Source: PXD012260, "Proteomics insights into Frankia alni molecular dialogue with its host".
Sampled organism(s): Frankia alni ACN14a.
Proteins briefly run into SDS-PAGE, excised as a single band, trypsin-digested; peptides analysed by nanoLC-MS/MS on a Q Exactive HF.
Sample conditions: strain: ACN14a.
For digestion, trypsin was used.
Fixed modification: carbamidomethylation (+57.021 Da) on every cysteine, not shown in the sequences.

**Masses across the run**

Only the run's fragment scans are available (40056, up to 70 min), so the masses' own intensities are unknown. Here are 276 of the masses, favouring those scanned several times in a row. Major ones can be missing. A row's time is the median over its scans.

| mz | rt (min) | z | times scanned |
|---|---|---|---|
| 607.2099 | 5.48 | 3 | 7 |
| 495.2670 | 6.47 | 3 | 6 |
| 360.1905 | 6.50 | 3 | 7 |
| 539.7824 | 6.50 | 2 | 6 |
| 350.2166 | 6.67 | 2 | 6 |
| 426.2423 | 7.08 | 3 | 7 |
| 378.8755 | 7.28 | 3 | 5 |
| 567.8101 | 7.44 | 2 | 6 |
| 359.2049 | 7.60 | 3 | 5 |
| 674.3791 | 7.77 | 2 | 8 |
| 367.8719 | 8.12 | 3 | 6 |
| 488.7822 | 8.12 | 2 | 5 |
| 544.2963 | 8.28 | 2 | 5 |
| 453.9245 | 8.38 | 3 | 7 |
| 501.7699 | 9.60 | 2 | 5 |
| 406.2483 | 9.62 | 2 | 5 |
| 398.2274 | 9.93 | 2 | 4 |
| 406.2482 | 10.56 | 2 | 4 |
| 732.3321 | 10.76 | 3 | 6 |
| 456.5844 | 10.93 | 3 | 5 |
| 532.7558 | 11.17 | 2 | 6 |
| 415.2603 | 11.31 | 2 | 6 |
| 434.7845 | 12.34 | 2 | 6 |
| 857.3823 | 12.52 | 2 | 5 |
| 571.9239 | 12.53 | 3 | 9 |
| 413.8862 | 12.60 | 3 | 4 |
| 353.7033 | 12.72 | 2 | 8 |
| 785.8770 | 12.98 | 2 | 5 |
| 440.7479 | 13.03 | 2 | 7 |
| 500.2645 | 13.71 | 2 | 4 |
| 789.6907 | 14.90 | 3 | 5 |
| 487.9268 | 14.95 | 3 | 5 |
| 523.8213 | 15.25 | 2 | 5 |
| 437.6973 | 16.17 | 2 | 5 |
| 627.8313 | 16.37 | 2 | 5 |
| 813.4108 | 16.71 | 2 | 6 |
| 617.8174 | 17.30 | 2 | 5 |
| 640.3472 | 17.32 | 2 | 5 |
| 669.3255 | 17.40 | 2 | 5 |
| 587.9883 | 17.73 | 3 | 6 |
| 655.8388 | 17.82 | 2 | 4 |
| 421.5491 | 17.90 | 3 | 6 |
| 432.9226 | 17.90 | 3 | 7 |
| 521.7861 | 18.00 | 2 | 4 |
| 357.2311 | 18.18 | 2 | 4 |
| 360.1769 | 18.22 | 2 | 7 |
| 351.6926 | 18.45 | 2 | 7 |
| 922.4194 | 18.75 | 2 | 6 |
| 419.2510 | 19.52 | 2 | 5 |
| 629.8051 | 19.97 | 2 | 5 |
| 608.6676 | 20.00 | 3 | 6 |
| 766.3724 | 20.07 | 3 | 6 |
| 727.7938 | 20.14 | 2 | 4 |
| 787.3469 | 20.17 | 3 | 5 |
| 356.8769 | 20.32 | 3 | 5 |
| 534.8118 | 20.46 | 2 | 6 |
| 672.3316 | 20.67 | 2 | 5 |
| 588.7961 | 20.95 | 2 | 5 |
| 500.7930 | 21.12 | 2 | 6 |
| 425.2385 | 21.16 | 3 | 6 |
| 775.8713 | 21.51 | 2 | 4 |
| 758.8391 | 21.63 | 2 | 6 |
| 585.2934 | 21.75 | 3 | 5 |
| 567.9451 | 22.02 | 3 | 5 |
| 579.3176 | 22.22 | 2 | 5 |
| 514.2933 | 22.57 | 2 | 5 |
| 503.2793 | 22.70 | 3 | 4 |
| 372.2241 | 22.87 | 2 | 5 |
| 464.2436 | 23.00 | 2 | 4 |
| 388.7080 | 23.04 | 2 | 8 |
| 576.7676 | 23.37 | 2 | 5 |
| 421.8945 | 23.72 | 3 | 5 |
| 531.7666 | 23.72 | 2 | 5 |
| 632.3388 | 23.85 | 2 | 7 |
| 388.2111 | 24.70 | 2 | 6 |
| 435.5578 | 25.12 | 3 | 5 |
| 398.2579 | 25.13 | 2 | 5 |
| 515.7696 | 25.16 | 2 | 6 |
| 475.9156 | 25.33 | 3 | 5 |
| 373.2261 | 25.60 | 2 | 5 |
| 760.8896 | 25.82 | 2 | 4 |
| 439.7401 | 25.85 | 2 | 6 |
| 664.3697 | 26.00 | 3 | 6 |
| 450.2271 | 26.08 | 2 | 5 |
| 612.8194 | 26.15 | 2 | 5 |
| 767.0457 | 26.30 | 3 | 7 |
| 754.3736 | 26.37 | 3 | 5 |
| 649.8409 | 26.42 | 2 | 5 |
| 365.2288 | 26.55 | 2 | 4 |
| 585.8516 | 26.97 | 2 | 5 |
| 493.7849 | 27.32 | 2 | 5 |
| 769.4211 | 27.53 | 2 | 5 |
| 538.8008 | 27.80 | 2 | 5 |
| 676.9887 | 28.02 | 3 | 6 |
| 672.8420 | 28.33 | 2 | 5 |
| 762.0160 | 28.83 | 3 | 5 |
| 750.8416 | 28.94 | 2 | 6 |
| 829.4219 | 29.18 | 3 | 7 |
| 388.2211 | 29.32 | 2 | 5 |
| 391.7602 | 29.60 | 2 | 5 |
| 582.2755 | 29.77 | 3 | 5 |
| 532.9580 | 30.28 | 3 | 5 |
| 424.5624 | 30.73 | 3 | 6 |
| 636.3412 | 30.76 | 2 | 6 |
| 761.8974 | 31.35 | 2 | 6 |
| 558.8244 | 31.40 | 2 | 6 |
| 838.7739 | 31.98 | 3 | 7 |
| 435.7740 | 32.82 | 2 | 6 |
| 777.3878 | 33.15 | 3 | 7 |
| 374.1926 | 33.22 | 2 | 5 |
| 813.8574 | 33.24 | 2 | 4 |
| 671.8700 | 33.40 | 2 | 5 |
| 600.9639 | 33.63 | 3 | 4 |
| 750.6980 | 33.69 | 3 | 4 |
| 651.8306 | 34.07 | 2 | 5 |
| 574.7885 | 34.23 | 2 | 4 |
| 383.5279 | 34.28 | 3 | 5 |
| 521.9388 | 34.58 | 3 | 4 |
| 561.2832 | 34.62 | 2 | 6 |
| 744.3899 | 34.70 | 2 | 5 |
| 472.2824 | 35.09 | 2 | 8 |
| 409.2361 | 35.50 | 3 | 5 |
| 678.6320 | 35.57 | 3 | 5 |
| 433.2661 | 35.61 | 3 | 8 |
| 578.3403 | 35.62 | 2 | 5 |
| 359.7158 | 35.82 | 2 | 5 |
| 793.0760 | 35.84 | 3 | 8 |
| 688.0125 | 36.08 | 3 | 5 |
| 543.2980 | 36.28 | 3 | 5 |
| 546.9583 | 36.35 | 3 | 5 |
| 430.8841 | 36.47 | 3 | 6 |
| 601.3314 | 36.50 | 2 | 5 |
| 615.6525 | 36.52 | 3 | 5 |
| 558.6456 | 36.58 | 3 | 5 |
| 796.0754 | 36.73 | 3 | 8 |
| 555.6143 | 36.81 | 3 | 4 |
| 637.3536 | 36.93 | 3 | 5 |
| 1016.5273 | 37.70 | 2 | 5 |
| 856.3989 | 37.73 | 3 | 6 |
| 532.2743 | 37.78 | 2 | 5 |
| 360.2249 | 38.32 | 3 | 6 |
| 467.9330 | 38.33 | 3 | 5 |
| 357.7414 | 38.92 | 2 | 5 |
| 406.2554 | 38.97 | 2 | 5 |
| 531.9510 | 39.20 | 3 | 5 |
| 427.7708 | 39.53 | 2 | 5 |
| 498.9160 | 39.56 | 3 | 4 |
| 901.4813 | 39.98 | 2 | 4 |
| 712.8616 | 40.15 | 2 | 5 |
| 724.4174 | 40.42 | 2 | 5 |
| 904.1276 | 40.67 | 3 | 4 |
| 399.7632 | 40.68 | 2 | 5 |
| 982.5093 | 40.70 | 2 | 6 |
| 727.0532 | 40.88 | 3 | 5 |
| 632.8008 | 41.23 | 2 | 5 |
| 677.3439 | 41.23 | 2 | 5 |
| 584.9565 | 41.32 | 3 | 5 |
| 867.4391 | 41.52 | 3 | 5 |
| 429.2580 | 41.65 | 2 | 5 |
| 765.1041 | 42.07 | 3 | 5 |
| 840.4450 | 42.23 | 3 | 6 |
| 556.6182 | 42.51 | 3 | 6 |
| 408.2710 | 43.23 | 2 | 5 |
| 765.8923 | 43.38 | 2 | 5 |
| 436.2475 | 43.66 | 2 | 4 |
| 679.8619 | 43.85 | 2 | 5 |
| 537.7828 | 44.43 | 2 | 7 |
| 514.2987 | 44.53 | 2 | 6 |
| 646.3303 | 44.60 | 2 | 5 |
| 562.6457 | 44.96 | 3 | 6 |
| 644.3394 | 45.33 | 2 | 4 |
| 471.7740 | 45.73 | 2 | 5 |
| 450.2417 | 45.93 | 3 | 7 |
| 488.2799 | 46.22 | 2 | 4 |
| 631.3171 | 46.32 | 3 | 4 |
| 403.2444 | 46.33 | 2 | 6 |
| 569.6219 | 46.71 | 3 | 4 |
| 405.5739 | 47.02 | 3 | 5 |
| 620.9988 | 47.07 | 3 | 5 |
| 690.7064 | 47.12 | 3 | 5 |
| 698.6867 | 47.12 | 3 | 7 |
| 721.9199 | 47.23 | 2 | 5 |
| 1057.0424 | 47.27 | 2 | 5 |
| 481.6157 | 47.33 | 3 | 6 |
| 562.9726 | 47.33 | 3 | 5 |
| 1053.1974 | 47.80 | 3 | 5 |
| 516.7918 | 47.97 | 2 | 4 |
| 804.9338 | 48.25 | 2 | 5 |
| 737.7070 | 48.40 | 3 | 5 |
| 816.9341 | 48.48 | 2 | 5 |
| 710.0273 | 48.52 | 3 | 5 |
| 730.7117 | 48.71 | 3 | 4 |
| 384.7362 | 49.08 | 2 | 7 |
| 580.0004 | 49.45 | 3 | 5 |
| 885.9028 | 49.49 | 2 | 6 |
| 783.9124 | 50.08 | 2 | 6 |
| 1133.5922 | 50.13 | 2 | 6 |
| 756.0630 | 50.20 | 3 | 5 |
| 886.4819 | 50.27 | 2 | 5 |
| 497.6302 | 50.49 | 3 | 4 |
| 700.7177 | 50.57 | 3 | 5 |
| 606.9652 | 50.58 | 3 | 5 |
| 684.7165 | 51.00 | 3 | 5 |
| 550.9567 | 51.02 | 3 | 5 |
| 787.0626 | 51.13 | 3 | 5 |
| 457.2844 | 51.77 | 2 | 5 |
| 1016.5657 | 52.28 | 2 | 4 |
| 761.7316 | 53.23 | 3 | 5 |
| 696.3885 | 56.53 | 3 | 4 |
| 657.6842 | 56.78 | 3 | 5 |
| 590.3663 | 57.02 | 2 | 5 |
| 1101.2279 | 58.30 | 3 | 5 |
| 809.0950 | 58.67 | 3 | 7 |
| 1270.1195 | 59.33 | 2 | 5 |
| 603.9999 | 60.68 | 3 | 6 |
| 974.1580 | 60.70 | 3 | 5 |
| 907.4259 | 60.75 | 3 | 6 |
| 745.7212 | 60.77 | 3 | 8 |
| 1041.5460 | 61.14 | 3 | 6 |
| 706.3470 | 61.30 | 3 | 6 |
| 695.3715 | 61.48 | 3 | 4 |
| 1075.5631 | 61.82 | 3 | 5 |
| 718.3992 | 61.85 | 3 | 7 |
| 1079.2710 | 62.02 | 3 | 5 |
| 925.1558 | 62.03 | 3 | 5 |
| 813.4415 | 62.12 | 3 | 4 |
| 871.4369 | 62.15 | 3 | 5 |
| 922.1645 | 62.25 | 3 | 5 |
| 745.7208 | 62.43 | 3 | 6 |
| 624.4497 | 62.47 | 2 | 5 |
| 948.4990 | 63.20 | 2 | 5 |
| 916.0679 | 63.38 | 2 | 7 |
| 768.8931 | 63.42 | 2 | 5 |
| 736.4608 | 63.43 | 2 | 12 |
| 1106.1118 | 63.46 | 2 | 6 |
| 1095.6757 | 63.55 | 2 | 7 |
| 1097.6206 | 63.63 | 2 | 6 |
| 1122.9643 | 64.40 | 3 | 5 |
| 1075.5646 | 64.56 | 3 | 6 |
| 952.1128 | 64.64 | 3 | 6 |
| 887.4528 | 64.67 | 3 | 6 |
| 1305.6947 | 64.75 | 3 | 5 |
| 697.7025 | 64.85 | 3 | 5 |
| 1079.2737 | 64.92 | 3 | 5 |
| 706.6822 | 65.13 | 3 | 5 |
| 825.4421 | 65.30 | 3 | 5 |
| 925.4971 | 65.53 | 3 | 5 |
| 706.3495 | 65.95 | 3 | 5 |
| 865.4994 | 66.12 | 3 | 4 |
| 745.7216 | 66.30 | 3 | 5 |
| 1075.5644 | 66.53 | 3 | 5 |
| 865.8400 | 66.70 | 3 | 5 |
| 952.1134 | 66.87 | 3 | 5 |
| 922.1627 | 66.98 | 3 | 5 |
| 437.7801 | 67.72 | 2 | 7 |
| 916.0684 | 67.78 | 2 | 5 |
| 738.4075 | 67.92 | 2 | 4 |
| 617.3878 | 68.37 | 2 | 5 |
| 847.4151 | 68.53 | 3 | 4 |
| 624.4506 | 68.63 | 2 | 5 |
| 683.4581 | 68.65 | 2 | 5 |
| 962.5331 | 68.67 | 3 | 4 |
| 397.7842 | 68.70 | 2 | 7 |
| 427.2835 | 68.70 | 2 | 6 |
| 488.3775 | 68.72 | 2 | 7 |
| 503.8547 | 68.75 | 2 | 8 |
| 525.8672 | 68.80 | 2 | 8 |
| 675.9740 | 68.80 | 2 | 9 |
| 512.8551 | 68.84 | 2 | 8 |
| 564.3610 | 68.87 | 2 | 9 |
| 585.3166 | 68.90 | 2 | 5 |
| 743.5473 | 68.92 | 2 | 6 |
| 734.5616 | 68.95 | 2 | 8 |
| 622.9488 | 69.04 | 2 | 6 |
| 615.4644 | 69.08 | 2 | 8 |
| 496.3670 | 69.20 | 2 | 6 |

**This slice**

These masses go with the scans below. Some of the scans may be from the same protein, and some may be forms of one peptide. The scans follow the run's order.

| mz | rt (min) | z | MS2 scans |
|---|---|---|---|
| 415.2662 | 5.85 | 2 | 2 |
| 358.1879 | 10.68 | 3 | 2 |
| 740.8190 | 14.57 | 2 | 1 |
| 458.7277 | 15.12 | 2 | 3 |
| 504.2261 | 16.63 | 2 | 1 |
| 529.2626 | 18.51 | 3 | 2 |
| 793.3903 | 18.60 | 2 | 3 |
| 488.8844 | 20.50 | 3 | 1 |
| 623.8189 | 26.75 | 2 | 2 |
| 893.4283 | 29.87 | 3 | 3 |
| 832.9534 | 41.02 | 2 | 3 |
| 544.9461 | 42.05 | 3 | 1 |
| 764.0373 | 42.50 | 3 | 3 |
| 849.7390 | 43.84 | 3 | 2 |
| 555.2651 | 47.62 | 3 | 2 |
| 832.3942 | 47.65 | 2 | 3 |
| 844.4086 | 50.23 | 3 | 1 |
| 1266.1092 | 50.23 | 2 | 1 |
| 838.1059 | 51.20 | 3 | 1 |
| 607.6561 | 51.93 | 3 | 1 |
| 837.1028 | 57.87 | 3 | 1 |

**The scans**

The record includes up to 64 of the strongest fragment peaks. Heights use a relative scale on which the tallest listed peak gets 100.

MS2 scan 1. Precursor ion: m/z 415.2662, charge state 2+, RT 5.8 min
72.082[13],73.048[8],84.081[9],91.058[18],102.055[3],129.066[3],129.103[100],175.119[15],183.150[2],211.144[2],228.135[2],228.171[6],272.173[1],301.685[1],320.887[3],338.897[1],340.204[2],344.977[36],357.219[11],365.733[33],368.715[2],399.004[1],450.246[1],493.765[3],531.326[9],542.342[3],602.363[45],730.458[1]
Marked peaks: 175.119: y1, 531.326: y4, 602.363: y5, 301.685: y5 2+, 730.458: y6, 365.733: y6 2+, 228.171: b2, 357.219: y6-NH3 2+, 211.144: b2-NH3, 72.082: imm(V), 84.081: imm(K-NH3)
Top hit: VKADLKR
Estimated probability: 98%
Alternative assignments: none close

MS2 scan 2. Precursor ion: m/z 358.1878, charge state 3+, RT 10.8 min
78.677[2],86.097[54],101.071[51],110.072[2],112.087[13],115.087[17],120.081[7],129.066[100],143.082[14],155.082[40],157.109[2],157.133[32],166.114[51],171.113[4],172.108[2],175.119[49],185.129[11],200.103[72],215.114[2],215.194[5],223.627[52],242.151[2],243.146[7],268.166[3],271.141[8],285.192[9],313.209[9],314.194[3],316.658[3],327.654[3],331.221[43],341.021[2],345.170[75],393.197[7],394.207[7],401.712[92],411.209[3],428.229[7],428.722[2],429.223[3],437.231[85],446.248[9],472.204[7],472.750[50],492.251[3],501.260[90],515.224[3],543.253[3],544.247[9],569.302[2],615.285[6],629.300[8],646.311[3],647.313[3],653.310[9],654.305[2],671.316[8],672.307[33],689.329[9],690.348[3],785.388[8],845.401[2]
Marked peaks: 175.119: y1, 331.221: y2, 166.114: y2 2+, 446.248: y3, 223.627: y3 2+, 316.658: y5 2+, 689.329: y6, 345.170: y6 2+, 401.712: y7 2+, 437.231: y8 2+, 472.750: y9 2+, 501.260: y10 2+, 129.066: b2, 200.103: b3, 271.141: b4, 157.109: y1-H2O, 313.209: y2-H2O, 314.194: y2-NH3, 429.223: y3-NH3, 215.114: y3-NH3 2+, 544.247: y4-NH3, 615.285: y5-NH3, 671.316: y6-H2O, 672.307: y6-NH3, 785.388: y7-NH3, 393.197: y7-NH3 2+, 428.722: y8-NH3 2+, 492.251: y10-H2O 2+, 101.071: a2, 172.108: a3, 243.146: a4, 115.087: internal AA-CO, 143.082: internal AA, 157.133: internal AL-CO, 171.113: internal LG, 185.129: internal AL, 242.151: internal ALG, 86.097: imm(L/I), 112.087: imm(R-NH3)
Top hit: AGAALGADDRR
Estimated probability: 99%
Alternative assignments: none close

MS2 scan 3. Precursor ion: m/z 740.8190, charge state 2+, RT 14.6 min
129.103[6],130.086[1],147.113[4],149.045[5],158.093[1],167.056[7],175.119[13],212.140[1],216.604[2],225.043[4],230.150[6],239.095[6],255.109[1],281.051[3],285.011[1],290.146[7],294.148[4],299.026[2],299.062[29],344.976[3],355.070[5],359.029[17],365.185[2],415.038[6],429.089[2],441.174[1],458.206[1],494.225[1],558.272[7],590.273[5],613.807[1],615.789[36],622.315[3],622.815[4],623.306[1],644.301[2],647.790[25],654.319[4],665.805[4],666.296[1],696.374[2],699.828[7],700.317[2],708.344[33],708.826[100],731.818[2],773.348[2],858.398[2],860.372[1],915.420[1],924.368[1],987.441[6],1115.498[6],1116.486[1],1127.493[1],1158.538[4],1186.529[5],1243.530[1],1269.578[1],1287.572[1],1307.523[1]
Marked peaks: 175.119: y1, 290.146: y2, 924.368: y8, 590.273: y10 2+, 647.790: y11 2+, 644.301: b6, 773.348: b7, 915.420: b9, 158.093: y1-NH3, 860.372: y8-CH4SO, 615.789: y11-CH4SO 2+, 441.174: b4-NH3, 1127.493: b11-CH4SO, 708.826: precursor-CH4SO 2+, 731.818: precursor-H2O 2+
Top hit: ADDRVSEAAM(ox)EDR
Estimated probability: 90%
Alternative assignments: none close
Further peaks fit a co-eluting peptide: GDITRDEAEQAM(ox)K (2+, m/z 740.34): 147.113: y1, 294.148: y2, 365.185: y3, 858.398: b8, 987.441: b9, 1115.498: b10, 1186.529: b11

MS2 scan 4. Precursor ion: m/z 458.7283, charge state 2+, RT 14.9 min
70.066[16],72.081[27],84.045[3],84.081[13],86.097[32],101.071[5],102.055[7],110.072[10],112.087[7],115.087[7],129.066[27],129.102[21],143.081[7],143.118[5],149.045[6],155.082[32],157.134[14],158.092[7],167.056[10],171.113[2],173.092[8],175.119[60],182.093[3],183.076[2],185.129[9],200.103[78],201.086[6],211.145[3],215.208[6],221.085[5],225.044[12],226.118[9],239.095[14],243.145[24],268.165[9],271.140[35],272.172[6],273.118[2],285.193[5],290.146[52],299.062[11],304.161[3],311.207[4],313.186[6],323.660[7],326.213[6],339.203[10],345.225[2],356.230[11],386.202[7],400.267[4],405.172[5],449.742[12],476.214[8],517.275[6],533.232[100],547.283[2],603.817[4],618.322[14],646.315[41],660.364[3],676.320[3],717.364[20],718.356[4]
Compared with scan 2, this peptide measures about 156.10 Da lighter. Recurring here: scan 2's b2, b3, b4 and y1. Shifted by that mass, divided by the ion's charge: that scan's y3 to 290.146 (y2 here), y6 to 533.232 (y5 here), y7 2+ to 323.660 (y6 2+ here).
Marked peaks: 175.119: y1, 290.146: y2, 405.172: y3, 476.214: y4, 533.232: y5, 646.315: y6, 323.660: y6 2+, 129.066: b2, 200.103: b3, 271.140: b4, 158.092: y1-NH3, 273.118: y2-NH3, 182.093: b3-H2O, 101.071: a2, 243.145: a4, 115.087: internal AA-CO, 143.081: internal AA, 143.118: internal LG-CO, 157.134: internal AL-CO, 171.113: internal LG, 185.129: internal AL, 313.186: internal GAAL, 86.097: imm(L/I), 112.087: imm(R-NH3)
Top hit: AGAALGADDR
Estimated probability: 99%
Alternative assignments: none close

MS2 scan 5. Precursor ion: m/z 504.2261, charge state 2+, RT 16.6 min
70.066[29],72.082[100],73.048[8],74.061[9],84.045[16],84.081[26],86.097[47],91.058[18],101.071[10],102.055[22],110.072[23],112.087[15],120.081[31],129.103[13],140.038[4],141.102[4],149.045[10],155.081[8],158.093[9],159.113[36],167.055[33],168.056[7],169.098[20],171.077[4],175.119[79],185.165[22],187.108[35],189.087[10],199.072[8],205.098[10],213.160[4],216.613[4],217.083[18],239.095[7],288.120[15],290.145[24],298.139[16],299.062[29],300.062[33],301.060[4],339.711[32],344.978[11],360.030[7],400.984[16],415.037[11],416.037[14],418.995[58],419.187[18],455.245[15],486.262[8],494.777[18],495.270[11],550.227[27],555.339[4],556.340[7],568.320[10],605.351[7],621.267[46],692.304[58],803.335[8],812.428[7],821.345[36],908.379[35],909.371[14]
Marked peaks: 175.119: y1, 290.145: y2, 419.187: y3, 550.227: y4, 621.267: y5, 692.304: y6, 821.345: y7, 908.379: y8, 187.108: b2, 158.093: y1-NH3, 803.335: y7-H2O, 169.098: b2-H2O, 298.139: b3-H2O, 159.113: a2, 189.087: internal SE-CO, 199.072: internal SE-H2O, 217.083: internal SE, 288.120: internal SEA, 72.082: imm(V), 84.045: imm(E-H2O), 102.055: imm(E), 112.087: imm(R-NH3)
Top hit: VSEAAMEDR
Estimated probability: 99%
Alternative assignments: none close

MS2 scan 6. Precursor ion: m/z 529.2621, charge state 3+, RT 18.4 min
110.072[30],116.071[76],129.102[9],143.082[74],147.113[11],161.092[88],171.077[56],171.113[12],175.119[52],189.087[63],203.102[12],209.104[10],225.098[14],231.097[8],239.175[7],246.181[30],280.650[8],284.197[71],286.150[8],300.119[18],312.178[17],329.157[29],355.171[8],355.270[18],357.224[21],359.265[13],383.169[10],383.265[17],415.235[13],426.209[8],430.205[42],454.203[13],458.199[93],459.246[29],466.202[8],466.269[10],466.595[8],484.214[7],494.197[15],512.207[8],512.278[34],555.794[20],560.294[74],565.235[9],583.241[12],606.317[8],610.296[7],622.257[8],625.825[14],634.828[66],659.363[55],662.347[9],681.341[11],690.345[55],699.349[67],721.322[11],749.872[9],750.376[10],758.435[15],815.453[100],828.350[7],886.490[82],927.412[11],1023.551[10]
Marked peaks: 175.119: y1, 312.178: y2, 459.246: y3, 560.294: y4, 280.650: y4 2+, 659.363: y5, 758.435: y6, 815.453: y7, 886.490: y8, 1023.551: y9, 512.278: y9 2+, 555.794: y10 2+, 606.317: y11 2+, 634.828: y12 2+, 699.349: y13 2+, 749.872: y14 2+, 189.087: b2, 828.350: b9, 927.412: b10, 625.825: y12-H2O 2+, 690.345: y13-H2O 2+, 171.077: b2-H2O, 300.119: b3-H2O, 161.092: a2, 203.102: internal TE-CO, 209.104: internal HA, 225.098: internal SH, 231.097: internal TE, 383.169: internal GTSH, 110.072: imm(H), 750.376: y14 2+ isotope
Top hit: STEGTSHAGVVTFHR
Estimated probability: 99%
Alternative assignments: none close

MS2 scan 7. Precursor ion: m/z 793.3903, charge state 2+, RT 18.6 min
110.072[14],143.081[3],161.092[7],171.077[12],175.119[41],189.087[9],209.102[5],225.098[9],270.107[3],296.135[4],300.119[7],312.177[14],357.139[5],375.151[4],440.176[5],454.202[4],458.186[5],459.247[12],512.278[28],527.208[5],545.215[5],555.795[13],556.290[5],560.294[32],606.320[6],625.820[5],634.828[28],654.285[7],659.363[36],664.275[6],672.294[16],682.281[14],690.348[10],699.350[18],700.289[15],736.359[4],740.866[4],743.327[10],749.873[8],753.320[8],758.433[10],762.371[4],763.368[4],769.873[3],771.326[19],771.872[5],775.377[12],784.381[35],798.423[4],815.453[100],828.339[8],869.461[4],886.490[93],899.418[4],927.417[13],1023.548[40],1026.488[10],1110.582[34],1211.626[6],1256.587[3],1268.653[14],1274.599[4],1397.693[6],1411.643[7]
The same neutral mass as scan 6, in a different charge state and at about the same time. The peaks in common include that scan's y8, y9, y9 2+, y10 2+, y11 2+, y12 2+, y13 2+ and y14 2+.
Marked peaks: 175.119: y1, 312.177: y2, 459.247: y3, 560.294: y4, 659.363: y5, 758.433: y6, 815.453: y7, 886.490: y8, 1023.548: y9, 512.278: y9 2+, 1110.582: y10, 555.795: y10 2+, 1211.626: y11, 606.320: y11 2+, 1268.653: y12, 634.828: y12 2+, 1397.693: y13, 699.350: y13 2+, 749.873: y14 2+, 189.087: b2, 375.151: b4, 700.289: b7, 771.326: b8, 927.417: b10, 1026.488: b11, 1274.599: b13, 798.423: y7-NH3, 869.461: y8-NH3, 625.820: y12-H2O 2+, 690.348: y13-H2O 2+, 740.866: y14-H2O 2+, 171.077: b2-H2O, 300.119: b3-H2O, 357.139: b4-H2O, 458.186: b5-H2O, 545.215: b6-H2O, 682.281: b7-H2O, 753.320: b8-H2O, 1256.587: b13-H2O, 161.092: a2, 672.294: a7, 743.327: a8, 899.418: a10, 784.381: precursor-H2O 2+, 209.102: internal HA, 225.098: internal SH, 296.135: internal SHA, 110.072: imm(H)
Top hit: STEGTSHAGVVTFHR
Estimated probability: 99%
Alternative assignments: none close

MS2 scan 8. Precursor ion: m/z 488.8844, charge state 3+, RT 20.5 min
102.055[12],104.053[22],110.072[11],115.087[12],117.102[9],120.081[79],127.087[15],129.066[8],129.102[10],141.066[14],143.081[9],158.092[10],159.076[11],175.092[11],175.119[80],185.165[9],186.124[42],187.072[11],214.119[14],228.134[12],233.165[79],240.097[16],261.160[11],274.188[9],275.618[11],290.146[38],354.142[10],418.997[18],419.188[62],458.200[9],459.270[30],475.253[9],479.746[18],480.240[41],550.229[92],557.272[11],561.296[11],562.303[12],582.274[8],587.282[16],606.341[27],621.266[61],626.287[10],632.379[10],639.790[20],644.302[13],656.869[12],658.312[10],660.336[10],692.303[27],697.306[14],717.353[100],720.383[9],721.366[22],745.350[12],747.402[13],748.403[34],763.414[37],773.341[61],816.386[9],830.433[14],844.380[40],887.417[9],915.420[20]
Relative to scan 3, this peptide measures about 15.99 Da lighter. Shared peaks include that scan's b6, b7, b9, y1 and y2. Shifted by that mass, divided by the ion's charge: scan 3's y10 2+ to 582.274, y11 2+ to 639.790.
Marked peaks: 175.119: y1, 290.146: y2, 419.188: y3, 550.229: y4, 275.618: y4 2+, 621.266: y5, 692.303: y6, 582.274: y10 2+, 639.790: y11 2+, 697.306: y12 2+, 187.072: b2, 458.200: b4, 557.272: b5, 644.302: b6, 773.341: b7, 844.380: b8, 915.420: b9, 158.092: y1-NH3, 626.287: b6-H2O, 159.076: a2, 745.350: a7, 816.386: a8, 887.417: a9, 115.087: internal AA-CO, 143.081: internal AA, 102.055: imm(E), 104.053: imm(M)
Top hit: ADDRVSEAAMEDR
Estimated probability: 99%
Alternative assignments: none close
Further peaks fit a co-eluting peptide: FLGGQGAAEK (2+, m/z 489.26): 261.160: b2, 475.253: y5, 660.336: y7, 717.353: y8, 830.433: y9

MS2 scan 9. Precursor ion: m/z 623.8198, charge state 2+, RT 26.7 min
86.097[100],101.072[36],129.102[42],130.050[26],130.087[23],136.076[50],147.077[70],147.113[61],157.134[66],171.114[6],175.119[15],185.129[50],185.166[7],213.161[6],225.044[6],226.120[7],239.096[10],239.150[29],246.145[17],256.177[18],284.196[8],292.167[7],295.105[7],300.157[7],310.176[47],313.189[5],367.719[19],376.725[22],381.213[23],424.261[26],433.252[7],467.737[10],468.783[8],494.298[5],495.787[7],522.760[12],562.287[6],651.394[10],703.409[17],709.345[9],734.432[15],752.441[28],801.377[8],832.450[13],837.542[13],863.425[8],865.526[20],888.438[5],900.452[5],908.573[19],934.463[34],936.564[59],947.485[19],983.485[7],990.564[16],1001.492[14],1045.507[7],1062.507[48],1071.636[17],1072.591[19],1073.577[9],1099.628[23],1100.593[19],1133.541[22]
Marked peaks: 147.077: y1, 246.145: y2, 703.409: y6, 832.450: y7, 947.485: y8, 1062.507: y9, 1133.541: y10, 185.129: b2, 300.157: b3, 801.377: b7, 900.452: b8, 1001.492: b9, 130.050: y1-NH3, 522.760: y9-H2O 2+, 983.485: b9-H2O, 157.134: a2, 86.097: imm(L/I), 101.072: imm(Q)
Top hit: LADDETRVTVQ
Estimated probability: 99%
Alternative assignments: none close

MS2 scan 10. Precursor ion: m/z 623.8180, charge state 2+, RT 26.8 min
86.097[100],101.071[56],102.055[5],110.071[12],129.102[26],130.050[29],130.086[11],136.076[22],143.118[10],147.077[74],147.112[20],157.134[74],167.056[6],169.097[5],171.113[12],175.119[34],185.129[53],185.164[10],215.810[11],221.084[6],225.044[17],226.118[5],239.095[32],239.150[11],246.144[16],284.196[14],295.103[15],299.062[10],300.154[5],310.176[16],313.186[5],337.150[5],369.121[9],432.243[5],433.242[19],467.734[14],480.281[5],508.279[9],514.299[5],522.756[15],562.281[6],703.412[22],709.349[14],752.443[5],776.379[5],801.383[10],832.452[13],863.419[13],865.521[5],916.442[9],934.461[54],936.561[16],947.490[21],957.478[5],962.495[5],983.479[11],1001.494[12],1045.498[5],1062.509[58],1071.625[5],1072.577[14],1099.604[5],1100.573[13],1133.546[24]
The same precursor as scan 9 and at about the same time. The peaks in common include scan 9's b9, y1, y2, y6, y7, y8, y9 and y10.
Marked peaks: 147.077: y1, 246.144: y2, 703.412: y6, 832.452: y7, 947.490: y8, 1062.509: y9, 1133.546: y10, 185.129: b2, 300.154: b3, 801.383: b7, 1001.494: b9, 1100.573: b10, 130.050: y1-NH3, 1045.498: y9-NH3, 522.756: y9-H2O 2+, 983.479: b9-H2O, 157.134: a2, 86.097: imm(L/I), 101.071: imm(Q), 102.055: imm(E)
Top hit: LADDETRVTVQ
Estimated probability: 99%
Alternative assignments: none close

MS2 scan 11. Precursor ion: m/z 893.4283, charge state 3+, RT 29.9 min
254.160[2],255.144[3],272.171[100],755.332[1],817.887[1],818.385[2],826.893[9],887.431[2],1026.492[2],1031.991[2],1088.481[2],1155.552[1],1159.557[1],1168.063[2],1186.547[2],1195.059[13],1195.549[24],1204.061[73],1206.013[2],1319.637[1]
Marked peaks: 272.171: y2, 1026.492: y12, 1088.481: b10, 826.893: b15 2+, 1204.061: b25 2+, 254.160: y2-H2O, 255.144: y2-NH3, 817.887: b15-H2O 2+, 818.385: b15-NH3 2+, 1195.059: b25-H2O 2+, 1195.549: b25-NH3 2+, 887.431: precursor-H2O 3+
Top hit: QSETGGWRGEVPRPDAAGPAGSAGDPR
Estimated probability: 60%
Alternative assignments: something unlisted (prob. 40%)

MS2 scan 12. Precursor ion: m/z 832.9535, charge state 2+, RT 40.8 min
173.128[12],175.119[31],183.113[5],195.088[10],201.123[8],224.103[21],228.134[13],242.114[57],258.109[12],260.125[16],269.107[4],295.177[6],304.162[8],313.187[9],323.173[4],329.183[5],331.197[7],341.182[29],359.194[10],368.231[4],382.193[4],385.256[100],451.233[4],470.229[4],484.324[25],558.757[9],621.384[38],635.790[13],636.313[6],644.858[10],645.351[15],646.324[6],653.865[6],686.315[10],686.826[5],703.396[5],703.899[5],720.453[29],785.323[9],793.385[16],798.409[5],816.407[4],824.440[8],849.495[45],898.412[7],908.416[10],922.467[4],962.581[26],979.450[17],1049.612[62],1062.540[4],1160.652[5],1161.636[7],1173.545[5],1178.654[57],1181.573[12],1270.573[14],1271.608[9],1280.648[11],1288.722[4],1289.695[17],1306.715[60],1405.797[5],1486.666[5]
Marked peaks: 175.119: y1, 385.256: y3, 484.324: y4, 621.384: y5, 720.453: y6, 849.495: y7, 962.581: y8, 1049.612: y9, 1178.654: y10, 1306.715: y11, 653.865: y11 2+, 703.396: y12 2+, 260.125: b3, 359.194: b4, 816.407: b8, 1181.573: b11, 1280.648: b12, 368.231: y3-NH3, 1160.652: y10-H2O, 1161.636: y10-NH3, 1289.695: y11-NH3, 644.858: y11-H2O 2+, 645.351: y11-NH3 2+, 242.114: b3-H2O, 341.182: b4-H2O, 470.229: b5-NH3, 331.197: a4, 824.440: precursor-NH3 2+, 173.128: internal TV-CO, 183.113: internal TV-H2O, 201.123: internal TV, 228.134: internal VQ, 258.109: internal QE, 329.183: internal TVQ, 703.899: y12 2+ isotope
Top hit: ASTVQESIEVHVPIR
Estimated probability: 99%
Alternative assignments: none close

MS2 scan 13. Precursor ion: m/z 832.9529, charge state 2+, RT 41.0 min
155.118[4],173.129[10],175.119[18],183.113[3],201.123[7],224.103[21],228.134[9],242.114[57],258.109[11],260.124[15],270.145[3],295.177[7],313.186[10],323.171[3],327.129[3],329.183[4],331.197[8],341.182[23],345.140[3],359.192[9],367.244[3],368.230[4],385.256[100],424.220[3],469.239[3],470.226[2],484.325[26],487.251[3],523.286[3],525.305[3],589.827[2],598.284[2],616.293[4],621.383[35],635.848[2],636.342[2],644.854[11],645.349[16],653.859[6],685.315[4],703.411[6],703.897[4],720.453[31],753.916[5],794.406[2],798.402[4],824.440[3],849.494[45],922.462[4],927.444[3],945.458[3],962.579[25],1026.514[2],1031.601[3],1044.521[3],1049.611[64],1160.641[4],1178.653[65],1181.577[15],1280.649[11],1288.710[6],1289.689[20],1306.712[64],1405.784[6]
The same precursor as scan 12 and at about the same time. Shared peaks include that scan's y5, y6, y7, y8, y9, y10, y11 and y11 2+.
Marked peaks: 175.119: y1, 385.256: y3, 484.325: y4, 621.383: y5, 720.453: y6, 849.494: y7, 962.579: y8, 1049.611: y9, 525.305: y9 2+, 1178.653: y10, 589.827: y10 2+, 1306.712: y11, 653.859: y11 2+, 1405.784: y12, 753.916: y13 2+, 260.124: b3, 359.192: b4, 487.251: b5, 616.293: b6, 945.458: b9, 1044.521: b10, 1181.577: b11, 1280.649: b12, 367.244: y3-H2O, 368.230: y3-NH3, 1031.601: y9-H2O, 1160.641: y10-H2O, 1288.710: y11-H2O, 1289.689: y11-NH3, 644.854: y11-H2O 2+, 645.349: y11-NH3 2+, 242.114: b3-H2O, 341.182: b4-H2O, 469.239: b5-H2O, 470.226: b5-NH3, 598.284: b6-H2O, 685.315: b7-H2O, 798.402: b8-H2O, 927.444: b9-H2O, 1026.514: b10-H2O, 331.197: a4, 824.440: precursor-NH3 2+, 173.129: internal TV-CO, 183.113: internal TV-H2O, 201.123: internal TV, 228.134: internal VQ, 258.109: internal QE, 327.129: internal QES-H2O, 329.183: internal TVQ, 345.140: internal QES
Top hit: ASTVQESIEVHVPIR
Estimated probability: 99%
Alternative assignments: none close

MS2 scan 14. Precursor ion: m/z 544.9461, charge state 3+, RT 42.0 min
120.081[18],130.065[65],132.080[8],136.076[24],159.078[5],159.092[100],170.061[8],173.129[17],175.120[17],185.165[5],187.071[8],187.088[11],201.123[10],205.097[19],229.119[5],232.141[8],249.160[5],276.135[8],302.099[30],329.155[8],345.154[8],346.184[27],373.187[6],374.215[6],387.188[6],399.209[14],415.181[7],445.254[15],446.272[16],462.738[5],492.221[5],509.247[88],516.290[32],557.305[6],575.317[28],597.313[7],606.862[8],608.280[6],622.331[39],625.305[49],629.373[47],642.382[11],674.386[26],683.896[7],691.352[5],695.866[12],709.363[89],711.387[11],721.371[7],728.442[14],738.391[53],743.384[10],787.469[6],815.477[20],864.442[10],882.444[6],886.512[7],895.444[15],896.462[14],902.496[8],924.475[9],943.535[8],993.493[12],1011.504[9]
Marked peaks: 175.120: y1, 232.141: y2, 346.184: y3, 509.247: y4, 622.331: y5, 709.363: y6, 895.444: y7, 695.866: y11 2+, 399.209: b3, 625.305: b5, 738.391: b6, 924.475: b7, 462.738: b7 2+, 1011.504: b8, 329.155: y3-NH3, 492.221: y4-NH3, 691.352: y6-H2O, 608.280: b5-NH3, 721.371: b6-NH3, 993.493: b8-H2O, 597.313: a5, 173.129: internal SL-CO, 201.123: internal SL, 136.076: imm(Y), 159.092: imm(W)
Top hit: NQRPELWSLYNGR
Estimated probability: 99%
Alternative assignments: none close
Further peaks fit a co-eluting peptide: FGASVLAAAAGR (2+, m/z 545.80): 205.097: b2, 276.135: b3, 374.215: y4, 445.254: y5, 516.290: y6, 575.317: b6, 629.373: y7, 728.442: y8, 815.477: y9, 886.512: y10, 943.535: y11

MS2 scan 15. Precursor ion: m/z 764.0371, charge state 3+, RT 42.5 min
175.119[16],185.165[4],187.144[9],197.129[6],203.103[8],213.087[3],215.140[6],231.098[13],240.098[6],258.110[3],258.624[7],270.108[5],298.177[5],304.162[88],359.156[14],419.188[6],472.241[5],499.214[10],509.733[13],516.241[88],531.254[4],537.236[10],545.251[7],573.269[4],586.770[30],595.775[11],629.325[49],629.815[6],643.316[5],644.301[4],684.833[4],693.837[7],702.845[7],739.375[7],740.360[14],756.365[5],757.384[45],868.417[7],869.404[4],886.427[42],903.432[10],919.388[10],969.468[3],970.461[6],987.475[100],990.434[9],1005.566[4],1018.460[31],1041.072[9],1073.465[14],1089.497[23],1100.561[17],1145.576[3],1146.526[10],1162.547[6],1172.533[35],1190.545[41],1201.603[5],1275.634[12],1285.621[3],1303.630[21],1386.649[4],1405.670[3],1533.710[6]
Marked peaks: 175.119: y1, 304.162: y2, 419.188: y3, 516.241: y4, 258.624: y4 2+, 629.325: y5, 757.384: y6, 886.427: y7, 987.475: y8, 1100.561: y9, 1201.603: y10, 756.365: b7, 903.432: b8, 1018.460: b9, 509.733: b9 2+, 1089.497: b10, 545.251: b10 2+, 1190.545: b11, 595.775: b11 2+, 1303.630: b12, 702.845: b13 2+, 1533.710: b14, 499.214: y4-NH3, 739.375: y6-H2O, 740.360: y6-NH3, 868.417: y7-H2O, 869.404: y7-NH3, 969.468: y8-H2O, 1172.533: b11-H2O, 586.770: b11-H2O 2+, 1285.621: b12-H2O, 643.316: b12-H2O 2+, 693.837: b13-H2O 2+, 1162.547: a11, 1275.634: a12, 187.144: internal TI-CO, 197.129: internal TI-H2O, 203.103: internal TE-CO, 213.087: internal PD, 215.140: internal TI, 231.098: internal TE, 240.098: internal QE-H2O, 258.110: internal QE, 359.156: internal TEQ, 472.241: internal ITEQ
Top hit: VGGQEREFDATITEQLPDER
Estimated probability: 99%
Alternative assignments: none close

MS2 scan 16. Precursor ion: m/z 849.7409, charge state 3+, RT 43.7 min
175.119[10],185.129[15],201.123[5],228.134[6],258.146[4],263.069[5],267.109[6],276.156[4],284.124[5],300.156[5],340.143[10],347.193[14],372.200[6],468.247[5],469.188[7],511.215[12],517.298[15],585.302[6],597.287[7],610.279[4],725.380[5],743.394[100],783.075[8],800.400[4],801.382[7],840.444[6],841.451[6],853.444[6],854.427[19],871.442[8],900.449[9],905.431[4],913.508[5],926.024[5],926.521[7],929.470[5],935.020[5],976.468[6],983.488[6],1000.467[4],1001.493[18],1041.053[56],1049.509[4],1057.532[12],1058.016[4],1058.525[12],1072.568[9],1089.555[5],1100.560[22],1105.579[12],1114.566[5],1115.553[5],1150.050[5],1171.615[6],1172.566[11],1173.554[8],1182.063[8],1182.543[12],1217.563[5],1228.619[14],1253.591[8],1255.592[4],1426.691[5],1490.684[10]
Compared with scan 9, this peptide measures about 1300.58 Da heavier. Recurring here: scan 9's b2, b3, b7, b8 and b9.
Marked peaks: 276.156: y2, 347.193: y3, 517.298: y5, 743.394: y7, 372.200: y7 2+, 1057.532: y9, 1172.566: y10, 1217.563: y21 2+, 185.129: b2, 300.156: b3, 801.382: b7, 900.449: b8, 1001.493: b9, 1100.560: b10, 1228.619: b11, 1490.684: b13, 258.146: y2-H2O, 725.380: y7-H2O, 853.444: y8-H2O, 854.427: y8-NH3, 1255.592: y11-CH4SO, 1058.016: y18-H2O 2+, 983.488: b9-H2O, 1426.691: b13-CH4SO, 1072.568: a10, 201.123: internal VT, 228.134: internal VQ, 263.069: internal M(ox)D, 284.124: internal PEG, 468.247: internal PEGLA, 597.287: internal PEGLAE
Top hit: LADDETRVTVQM(ox)DWQPEGLAEK
Estimated probability: 99%
Alternative assignments: none close

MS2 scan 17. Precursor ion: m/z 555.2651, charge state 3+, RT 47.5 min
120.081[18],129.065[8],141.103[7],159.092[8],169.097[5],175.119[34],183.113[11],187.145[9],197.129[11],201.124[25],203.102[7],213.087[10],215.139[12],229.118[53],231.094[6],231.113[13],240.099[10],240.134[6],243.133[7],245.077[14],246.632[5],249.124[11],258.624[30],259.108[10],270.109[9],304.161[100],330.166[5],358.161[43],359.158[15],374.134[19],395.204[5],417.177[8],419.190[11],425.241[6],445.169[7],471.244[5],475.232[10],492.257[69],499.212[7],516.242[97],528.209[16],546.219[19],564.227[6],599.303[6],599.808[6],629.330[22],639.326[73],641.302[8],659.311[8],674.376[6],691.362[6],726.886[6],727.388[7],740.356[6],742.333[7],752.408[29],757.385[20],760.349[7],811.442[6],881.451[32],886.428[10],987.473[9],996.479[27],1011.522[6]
Compared with scan 15, the neutral mass is about 626.32 Da lighter. Recurring here: scan 15's y2, y3, y4, y4 2+, y5, y6, y7 and y8. Shifted by that mass: that scan's b11 to 564.227 (b5 here).
Marked peaks: 175.119: y1, 304.161: y2, 419.190: y3, 516.242: y4, 258.624: y4 2+, 629.330: y5, 757.385: y6, 886.428: y7, 987.473: y8, 564.227: b5, 499.212: y4-NH3, 740.356: y6-NH3, 259.108: b2-H2O, 374.134: b3-H2O, 445.169: b4-H2O, 546.219: b5-H2O, 760.349: b7-H2O, 249.124: a2, 187.145: internal TI-CO, 197.129: internal TI-H2O, 213.087: internal PD, 215.139: internal TI, 245.077: internal DE, 359.158: internal TEQ, 120.081: imm(F)
Top hit: EFDATITEQLPDER
Estimated probability: 99%
Alternative assignments: none close

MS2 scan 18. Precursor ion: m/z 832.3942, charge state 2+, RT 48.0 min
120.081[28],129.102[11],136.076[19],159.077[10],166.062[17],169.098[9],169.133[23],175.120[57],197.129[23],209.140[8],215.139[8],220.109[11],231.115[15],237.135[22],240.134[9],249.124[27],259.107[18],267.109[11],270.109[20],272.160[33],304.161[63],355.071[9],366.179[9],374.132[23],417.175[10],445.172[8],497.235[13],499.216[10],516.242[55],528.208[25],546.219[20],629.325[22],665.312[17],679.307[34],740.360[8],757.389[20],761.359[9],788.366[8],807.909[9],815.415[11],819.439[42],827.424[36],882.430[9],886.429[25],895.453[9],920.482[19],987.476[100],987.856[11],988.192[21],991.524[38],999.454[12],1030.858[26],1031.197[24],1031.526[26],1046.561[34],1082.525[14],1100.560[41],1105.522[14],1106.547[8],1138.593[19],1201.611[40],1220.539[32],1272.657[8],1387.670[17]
Same neutral mass as scan 17, at another charge. Shared peaks include that scan's y1, y2, y4, y5, y6, y7 and y8.
Marked peaks: 175.120: y1, 304.161: y2, 516.242: y4, 629.325: y5, 757.389: y6, 886.429: y7, 987.476: y8, 1100.560: y9, 1201.611: y10, 1272.657: y11, 1387.670: y12, 499.216: y4-NH3, 740.360: y6-NH3, 259.107: b2-H2O, 374.132: b3-H2O, 445.172: b4-H2O, 546.219: b5-H2O, 249.124: a2, 197.129: internal TI-H2O, 215.139: internal TI, 120.081: imm(F)
Top hit: EFDATITEQLPDER
Estimated probability: 99%
Alternative assignments: none close

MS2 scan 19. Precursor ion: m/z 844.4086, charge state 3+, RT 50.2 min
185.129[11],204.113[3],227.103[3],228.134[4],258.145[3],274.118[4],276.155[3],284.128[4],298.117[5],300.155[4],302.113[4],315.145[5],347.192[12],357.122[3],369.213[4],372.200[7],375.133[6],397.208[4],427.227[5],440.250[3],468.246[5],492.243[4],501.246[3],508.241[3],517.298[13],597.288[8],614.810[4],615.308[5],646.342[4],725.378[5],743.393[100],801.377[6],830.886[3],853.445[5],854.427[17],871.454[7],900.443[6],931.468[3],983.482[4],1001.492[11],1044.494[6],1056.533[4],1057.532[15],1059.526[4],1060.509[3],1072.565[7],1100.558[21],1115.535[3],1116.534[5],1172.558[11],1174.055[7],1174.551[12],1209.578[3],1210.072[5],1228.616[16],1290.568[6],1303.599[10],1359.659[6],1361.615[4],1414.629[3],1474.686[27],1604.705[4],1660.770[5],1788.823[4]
Relative to scan 16, this peptide measures about 16.00 Da lighter. Recurring here: scan 16's b11, y2, y3, y5, y7, y7 2+, y9 and y10. Moved by the same mass: that scan's b13 to 1474.686.
Marked peaks: 276.155: y2, 347.192: y3, 517.298: y5, 646.342: y6, 743.393: y7, 372.200: y7 2+, 871.454: y8, 1057.532: y9, 1172.558: y10, 1303.599: y11, 1116.534: y19 2+, 1174.055: y20 2+, 185.129: b2, 300.155: b3, 801.377: b7, 900.443: b8, 1001.492: b9, 501.246: b9 2+, 1100.558: b10, 1228.616: b11, 614.810: b11 2+, 1359.659: b12, 1474.686: b13, 1660.770: b14, 830.886: b14 2+, 1788.823: b15, 258.145: y2-H2O, 725.378: y7-H2O, 853.445: y8-H2O, 854.427: y8-NH3, 427.227: y8-H2O 2+, 1414.629: y12-NH3, 983.482: b9-H2O, 492.243: b9-H2O 2+, 1072.565: a10, 227.103: internal PE, 228.134: internal VQ, 274.118: internal DW-CO, 302.113: internal DW, 315.145: internal WQ, 375.133: internal QMD, 397.208: internal PEGL, 468.246: internal PEGLA, 597.288: internal PEGLAE, 615.308: b11 2+ isotope, 1174.551: y20 2+ isotope
Top hit: LADDETRVTVQMDWQPEGLAEK
Estimated probability: 99%
Alternative assignments: none close

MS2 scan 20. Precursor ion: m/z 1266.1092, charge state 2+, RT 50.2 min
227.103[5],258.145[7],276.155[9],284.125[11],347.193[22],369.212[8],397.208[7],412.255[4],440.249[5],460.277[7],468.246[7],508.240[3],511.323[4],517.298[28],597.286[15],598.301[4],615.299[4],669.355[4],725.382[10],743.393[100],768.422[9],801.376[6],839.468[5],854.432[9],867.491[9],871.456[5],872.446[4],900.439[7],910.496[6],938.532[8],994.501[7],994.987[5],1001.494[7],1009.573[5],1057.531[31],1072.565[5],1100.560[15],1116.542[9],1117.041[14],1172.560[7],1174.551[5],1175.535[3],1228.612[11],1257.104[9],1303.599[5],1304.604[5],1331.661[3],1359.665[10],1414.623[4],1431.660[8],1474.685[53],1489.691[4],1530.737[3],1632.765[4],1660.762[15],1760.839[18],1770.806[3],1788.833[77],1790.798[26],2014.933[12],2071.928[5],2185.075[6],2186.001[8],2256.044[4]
The same neutral mass as scan 19, in a different charge state and at about the same time. Recurring here: scan 19's y3, y5, y7, y8, y9, y10, y11 and y19 2+.
Marked peaks: 276.155: y2, 347.193: y3, 460.277: y4, 517.298: y5, 743.393: y7, 871.456: y8, 1057.531: y9, 1172.560: y10, 1303.599: y11, 1431.660: y12, 1530.737: y13, 994.501: y17 2+, 1116.542: y19 2+, 801.376: b7, 900.439: b8, 1001.494: b9, 1100.560: b10, 1228.612: b11, 1359.665: b12, 1474.685: b13, 1660.762: b14, 1788.833: b15, 2014.933: b17, 2071.928: b18, 2256.044: b20, 258.145: y2-H2O, 725.382: y7-H2O, 854.432: y8-NH3, 1414.623: y12-NH3, 1770.806: b15-H2O, 872.446: a8, 1072.565: a10, 1331.661: a12, 1632.765: a14, 1760.839: a15, 1257.104: precursor-H2O 2+, 227.103: internal PE, 284.125: internal PEG, 397.208: internal PEGL, 468.246: internal PEGLA, 597.286: internal PEGLAE, 1117.041: y19 2+ isotope, 1304.604: y11 isotope
Top hit: LADDETRVTVQMDWQPEGLAEK
Estimated probability: 99%
Alternative assignments: none close

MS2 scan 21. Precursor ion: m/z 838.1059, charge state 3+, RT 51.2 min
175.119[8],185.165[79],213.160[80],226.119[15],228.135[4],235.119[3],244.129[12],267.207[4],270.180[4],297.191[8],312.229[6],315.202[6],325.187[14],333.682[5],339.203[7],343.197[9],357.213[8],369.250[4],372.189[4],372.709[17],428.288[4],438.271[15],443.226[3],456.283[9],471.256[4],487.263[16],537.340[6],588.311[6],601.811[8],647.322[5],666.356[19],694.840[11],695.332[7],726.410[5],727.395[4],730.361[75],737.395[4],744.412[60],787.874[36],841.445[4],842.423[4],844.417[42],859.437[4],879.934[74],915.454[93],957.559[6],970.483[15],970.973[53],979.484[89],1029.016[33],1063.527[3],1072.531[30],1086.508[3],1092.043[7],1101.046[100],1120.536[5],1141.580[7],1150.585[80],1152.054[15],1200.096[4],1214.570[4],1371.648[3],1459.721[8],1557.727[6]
Marked peaks: 175.119: y1, 487.263: y5, 744.412: y7, 372.709: y7 2+, 859.437: y8, 601.811: y11 2+, 694.840: y13 2+, 1459.721: y14, 730.361: y14 2+, 787.874: y15 2+, 844.417: y16 2+, 879.934: y17 2+, 915.454: y18 2+, 979.484: y19 2+, 1029.016: y20 2+, 1072.531: y21 2+, 1101.046: y22 2+, 1150.585: y23 2+, 213.160: b2, 312.229: b3, 369.250: b4, 456.283: b5, 1371.648: y13-NH3, 1557.727: y15-NH3, 970.973: y19-NH3 2+, 1063.527: y21-H2O 2+, 1092.043: y22-H2O 2+, 1141.580: y23-H2O 2+, 438.271: b5-H2O, 537.340: b6-H2O, 185.165: a2, 428.288: a5, 226.119: internal PGA, 228.135: internal VQ, 244.129: internal VGS, 343.197: internal VVGS, 372.189: internal GSVQ
Top hit: LVVGSVQAAIDAGELTEDTRPGASR
Estimated probability: 99%
Alternative assignments: none close

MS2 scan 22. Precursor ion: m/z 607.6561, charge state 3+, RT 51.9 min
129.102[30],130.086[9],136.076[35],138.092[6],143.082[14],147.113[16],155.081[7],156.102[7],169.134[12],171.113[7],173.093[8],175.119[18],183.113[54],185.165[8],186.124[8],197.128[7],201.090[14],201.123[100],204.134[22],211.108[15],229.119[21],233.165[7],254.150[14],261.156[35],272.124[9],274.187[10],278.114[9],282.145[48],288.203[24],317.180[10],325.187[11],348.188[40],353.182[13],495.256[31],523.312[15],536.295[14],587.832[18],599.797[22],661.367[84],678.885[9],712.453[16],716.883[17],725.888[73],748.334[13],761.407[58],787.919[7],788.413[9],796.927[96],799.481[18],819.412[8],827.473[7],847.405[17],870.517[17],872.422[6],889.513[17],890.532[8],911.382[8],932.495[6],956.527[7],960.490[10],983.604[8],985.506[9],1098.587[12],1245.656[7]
Marked peaks: 147.113: y1, 204.134: y2, 261.156: y3, 348.188: y4, 495.256: y5, 889.513: y9, 523.312: y10 2+, 587.832: y11 2+, 661.367: y12 2+, 725.888: y13 2+, 761.407: y14 2+, 796.927: y15 2+, 229.119: b2, 129.102: y1-H2O, 130.086: y1-NH3, 186.124: y2-H2O, 716.883: y13-H2O 2+, 787.919: y15-H2O 2+, 788.413: y15-NH3 2+, 211.108: b2-H2O, 282.145: b3-H2O, 353.182: b4-H2O, 201.123: a2, 143.082: internal AA, 171.113: internal VA, 272.124: internal AAE
Top hit: EVAAEFERPALLFSGGK
Estimated probability: 99%
Alternative assignments: none close

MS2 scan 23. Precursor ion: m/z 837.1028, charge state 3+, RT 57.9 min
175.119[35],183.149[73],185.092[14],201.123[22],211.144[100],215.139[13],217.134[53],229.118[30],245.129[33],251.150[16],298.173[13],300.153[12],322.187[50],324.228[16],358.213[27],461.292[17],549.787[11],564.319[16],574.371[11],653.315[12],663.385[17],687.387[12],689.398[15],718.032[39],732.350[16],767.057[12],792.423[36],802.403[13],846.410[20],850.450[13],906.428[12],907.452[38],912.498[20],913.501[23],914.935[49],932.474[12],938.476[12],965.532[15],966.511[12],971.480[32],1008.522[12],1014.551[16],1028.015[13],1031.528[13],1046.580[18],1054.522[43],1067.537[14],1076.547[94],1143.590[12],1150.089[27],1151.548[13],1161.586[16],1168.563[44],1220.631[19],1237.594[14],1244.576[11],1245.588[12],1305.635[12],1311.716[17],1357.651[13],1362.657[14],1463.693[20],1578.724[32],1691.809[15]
Marked peaks: 175.119: y1, 322.187: y2, 564.319: y4, 663.385: y5, 792.423: y6, 907.452: y7, 1054.522: y8, 1168.563: y9, 1305.635: y10, 653.315: y10 2+, 1362.657: y11, 1463.693: y12, 732.350: y12 2+, 1578.724: y13, 1691.809: y14, 846.410: y14 2+, 914.935: y15 2+, 971.480: y16 2+, 1028.015: y17 2+, 1076.547: y18 2+, 718.032: y18 3+, 1150.089: y19 2+, 767.057: y19 3+, 211.144: b2, 358.213: b3, 1151.548: y9-NH3, 906.428: y15-NH3 2+, 1067.537: y18-H2O 2+, 183.149: a2, 201.123: internal ID-CO, 217.134: internal PF-CO, 229.118: internal ID, 245.129: internal PF, 251.150: internal LH, 324.228: internal PLL, 574.371: internal PLLHI, 689.398: internal PLLHID
Top hit: LPFPLLHIDTGHNFDEVLEFR
Estimated probability: 99%
Alternative assignments: none close

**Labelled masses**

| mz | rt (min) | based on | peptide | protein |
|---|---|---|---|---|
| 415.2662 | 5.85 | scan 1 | VKADLKR | Coenzyme Q-binding protein COQ10 START domain-containing protein (Q0RAY0) |
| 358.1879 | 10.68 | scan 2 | AGAALGADDRR | Coenzyme Q-binding protein COQ10 START domain-containing protein (Q0RAY0) |
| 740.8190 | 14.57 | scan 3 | ADDRVSEAAM(ox)EDR | cysD |
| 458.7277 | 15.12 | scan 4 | AGAALGADDR | Coenzyme Q-binding protein COQ10 START domain-containing protein (Q0RAY0) |
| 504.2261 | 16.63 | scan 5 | VSEAAMEDR | cysD |
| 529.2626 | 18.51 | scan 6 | STEGTSHAGVVTFHR | Coenzyme Q-binding protein COQ10 START domain-containing protein (Q0RAY0) |
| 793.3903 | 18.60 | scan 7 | STEGTSHAGVVTFHR | Coenzyme Q-binding protein COQ10 START domain-containing protein (Q0RAY0) |
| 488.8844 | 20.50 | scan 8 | ADDRVSEAAMEDR | cysD |
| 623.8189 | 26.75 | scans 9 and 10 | LADDETRVTVQ | Coenzyme Q-binding protein COQ10 START domain-containing protein (Q0RAY0) |
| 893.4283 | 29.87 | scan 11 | QSETGGWRGEVPRPDAAGPAGSAGDPR (uncertain) | Coenzyme Q-binding protein COQ10 START domain-containing protein (Q0RAY0), if the peptide is right |
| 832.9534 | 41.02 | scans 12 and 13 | ASTVQESIEVHVPIR | Coenzyme Q-binding protein COQ10 START domain-containing protein (Q0RAY0) |
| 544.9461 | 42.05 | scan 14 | NQRPELWSLYNGR | cysD |
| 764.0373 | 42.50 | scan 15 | VGGQEREFDATITEQLPDER | Coenzyme Q-binding protein COQ10 START domain-containing protein (Q0RAY0) |
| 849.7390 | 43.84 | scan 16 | LADDETRVTVQM(ox)DWQPEGLAEK | Coenzyme Q-binding protein COQ10 START domain-containing protein (Q0RAY0) |
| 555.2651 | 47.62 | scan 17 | EFDATITEQLPDER | Coenzyme Q-binding protein COQ10 START domain-containing protein (Q0RAY0) |
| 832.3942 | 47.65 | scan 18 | EFDATITEQLPDER | Coenzyme Q-binding protein COQ10 START domain-containing protein (Q0RAY0) |
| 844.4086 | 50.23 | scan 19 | LADDETRVTVQMDWQPEGLAEK | Coenzyme Q-binding protein COQ10 START domain-containing protein (Q0RAY0) |
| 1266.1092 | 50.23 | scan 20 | LADDETRVTVQMDWQPEGLAEK | Coenzyme Q-binding protein COQ10 START domain-containing protein (Q0RAY0) |
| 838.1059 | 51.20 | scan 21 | LVVGSVQAAIDAGELTEDTRPGASR | cysD |
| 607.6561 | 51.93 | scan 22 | EVAAEFERPALLFSGGK | cysD |
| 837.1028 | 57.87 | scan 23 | LPFPLLHIDTGHNFDEVLEFR | cysD |

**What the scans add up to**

- Scans 1, 2, 4, 6, 7, 9, 10, 12, 13, 15, 16, 17, 18, 19 and 20: 9 peptides of Coenzyme Q-binding protein COQ10 START domain-containing protein (FRAAL6787, Q0RAY0). These scans cover residues 2-16, 52-71 and 76-130 of its 256 residues. Scan 11 may belong here too.
- Scans 3, 5, 8, 14, 21, 22 and 23: 6 peptides of Sulfate adenylyltransferase subunit 2 (cysD, Q0RNX9). These scans cover residues 24-40, 58-78, 89-113, 164-176 and 286-298 of its 304 residues.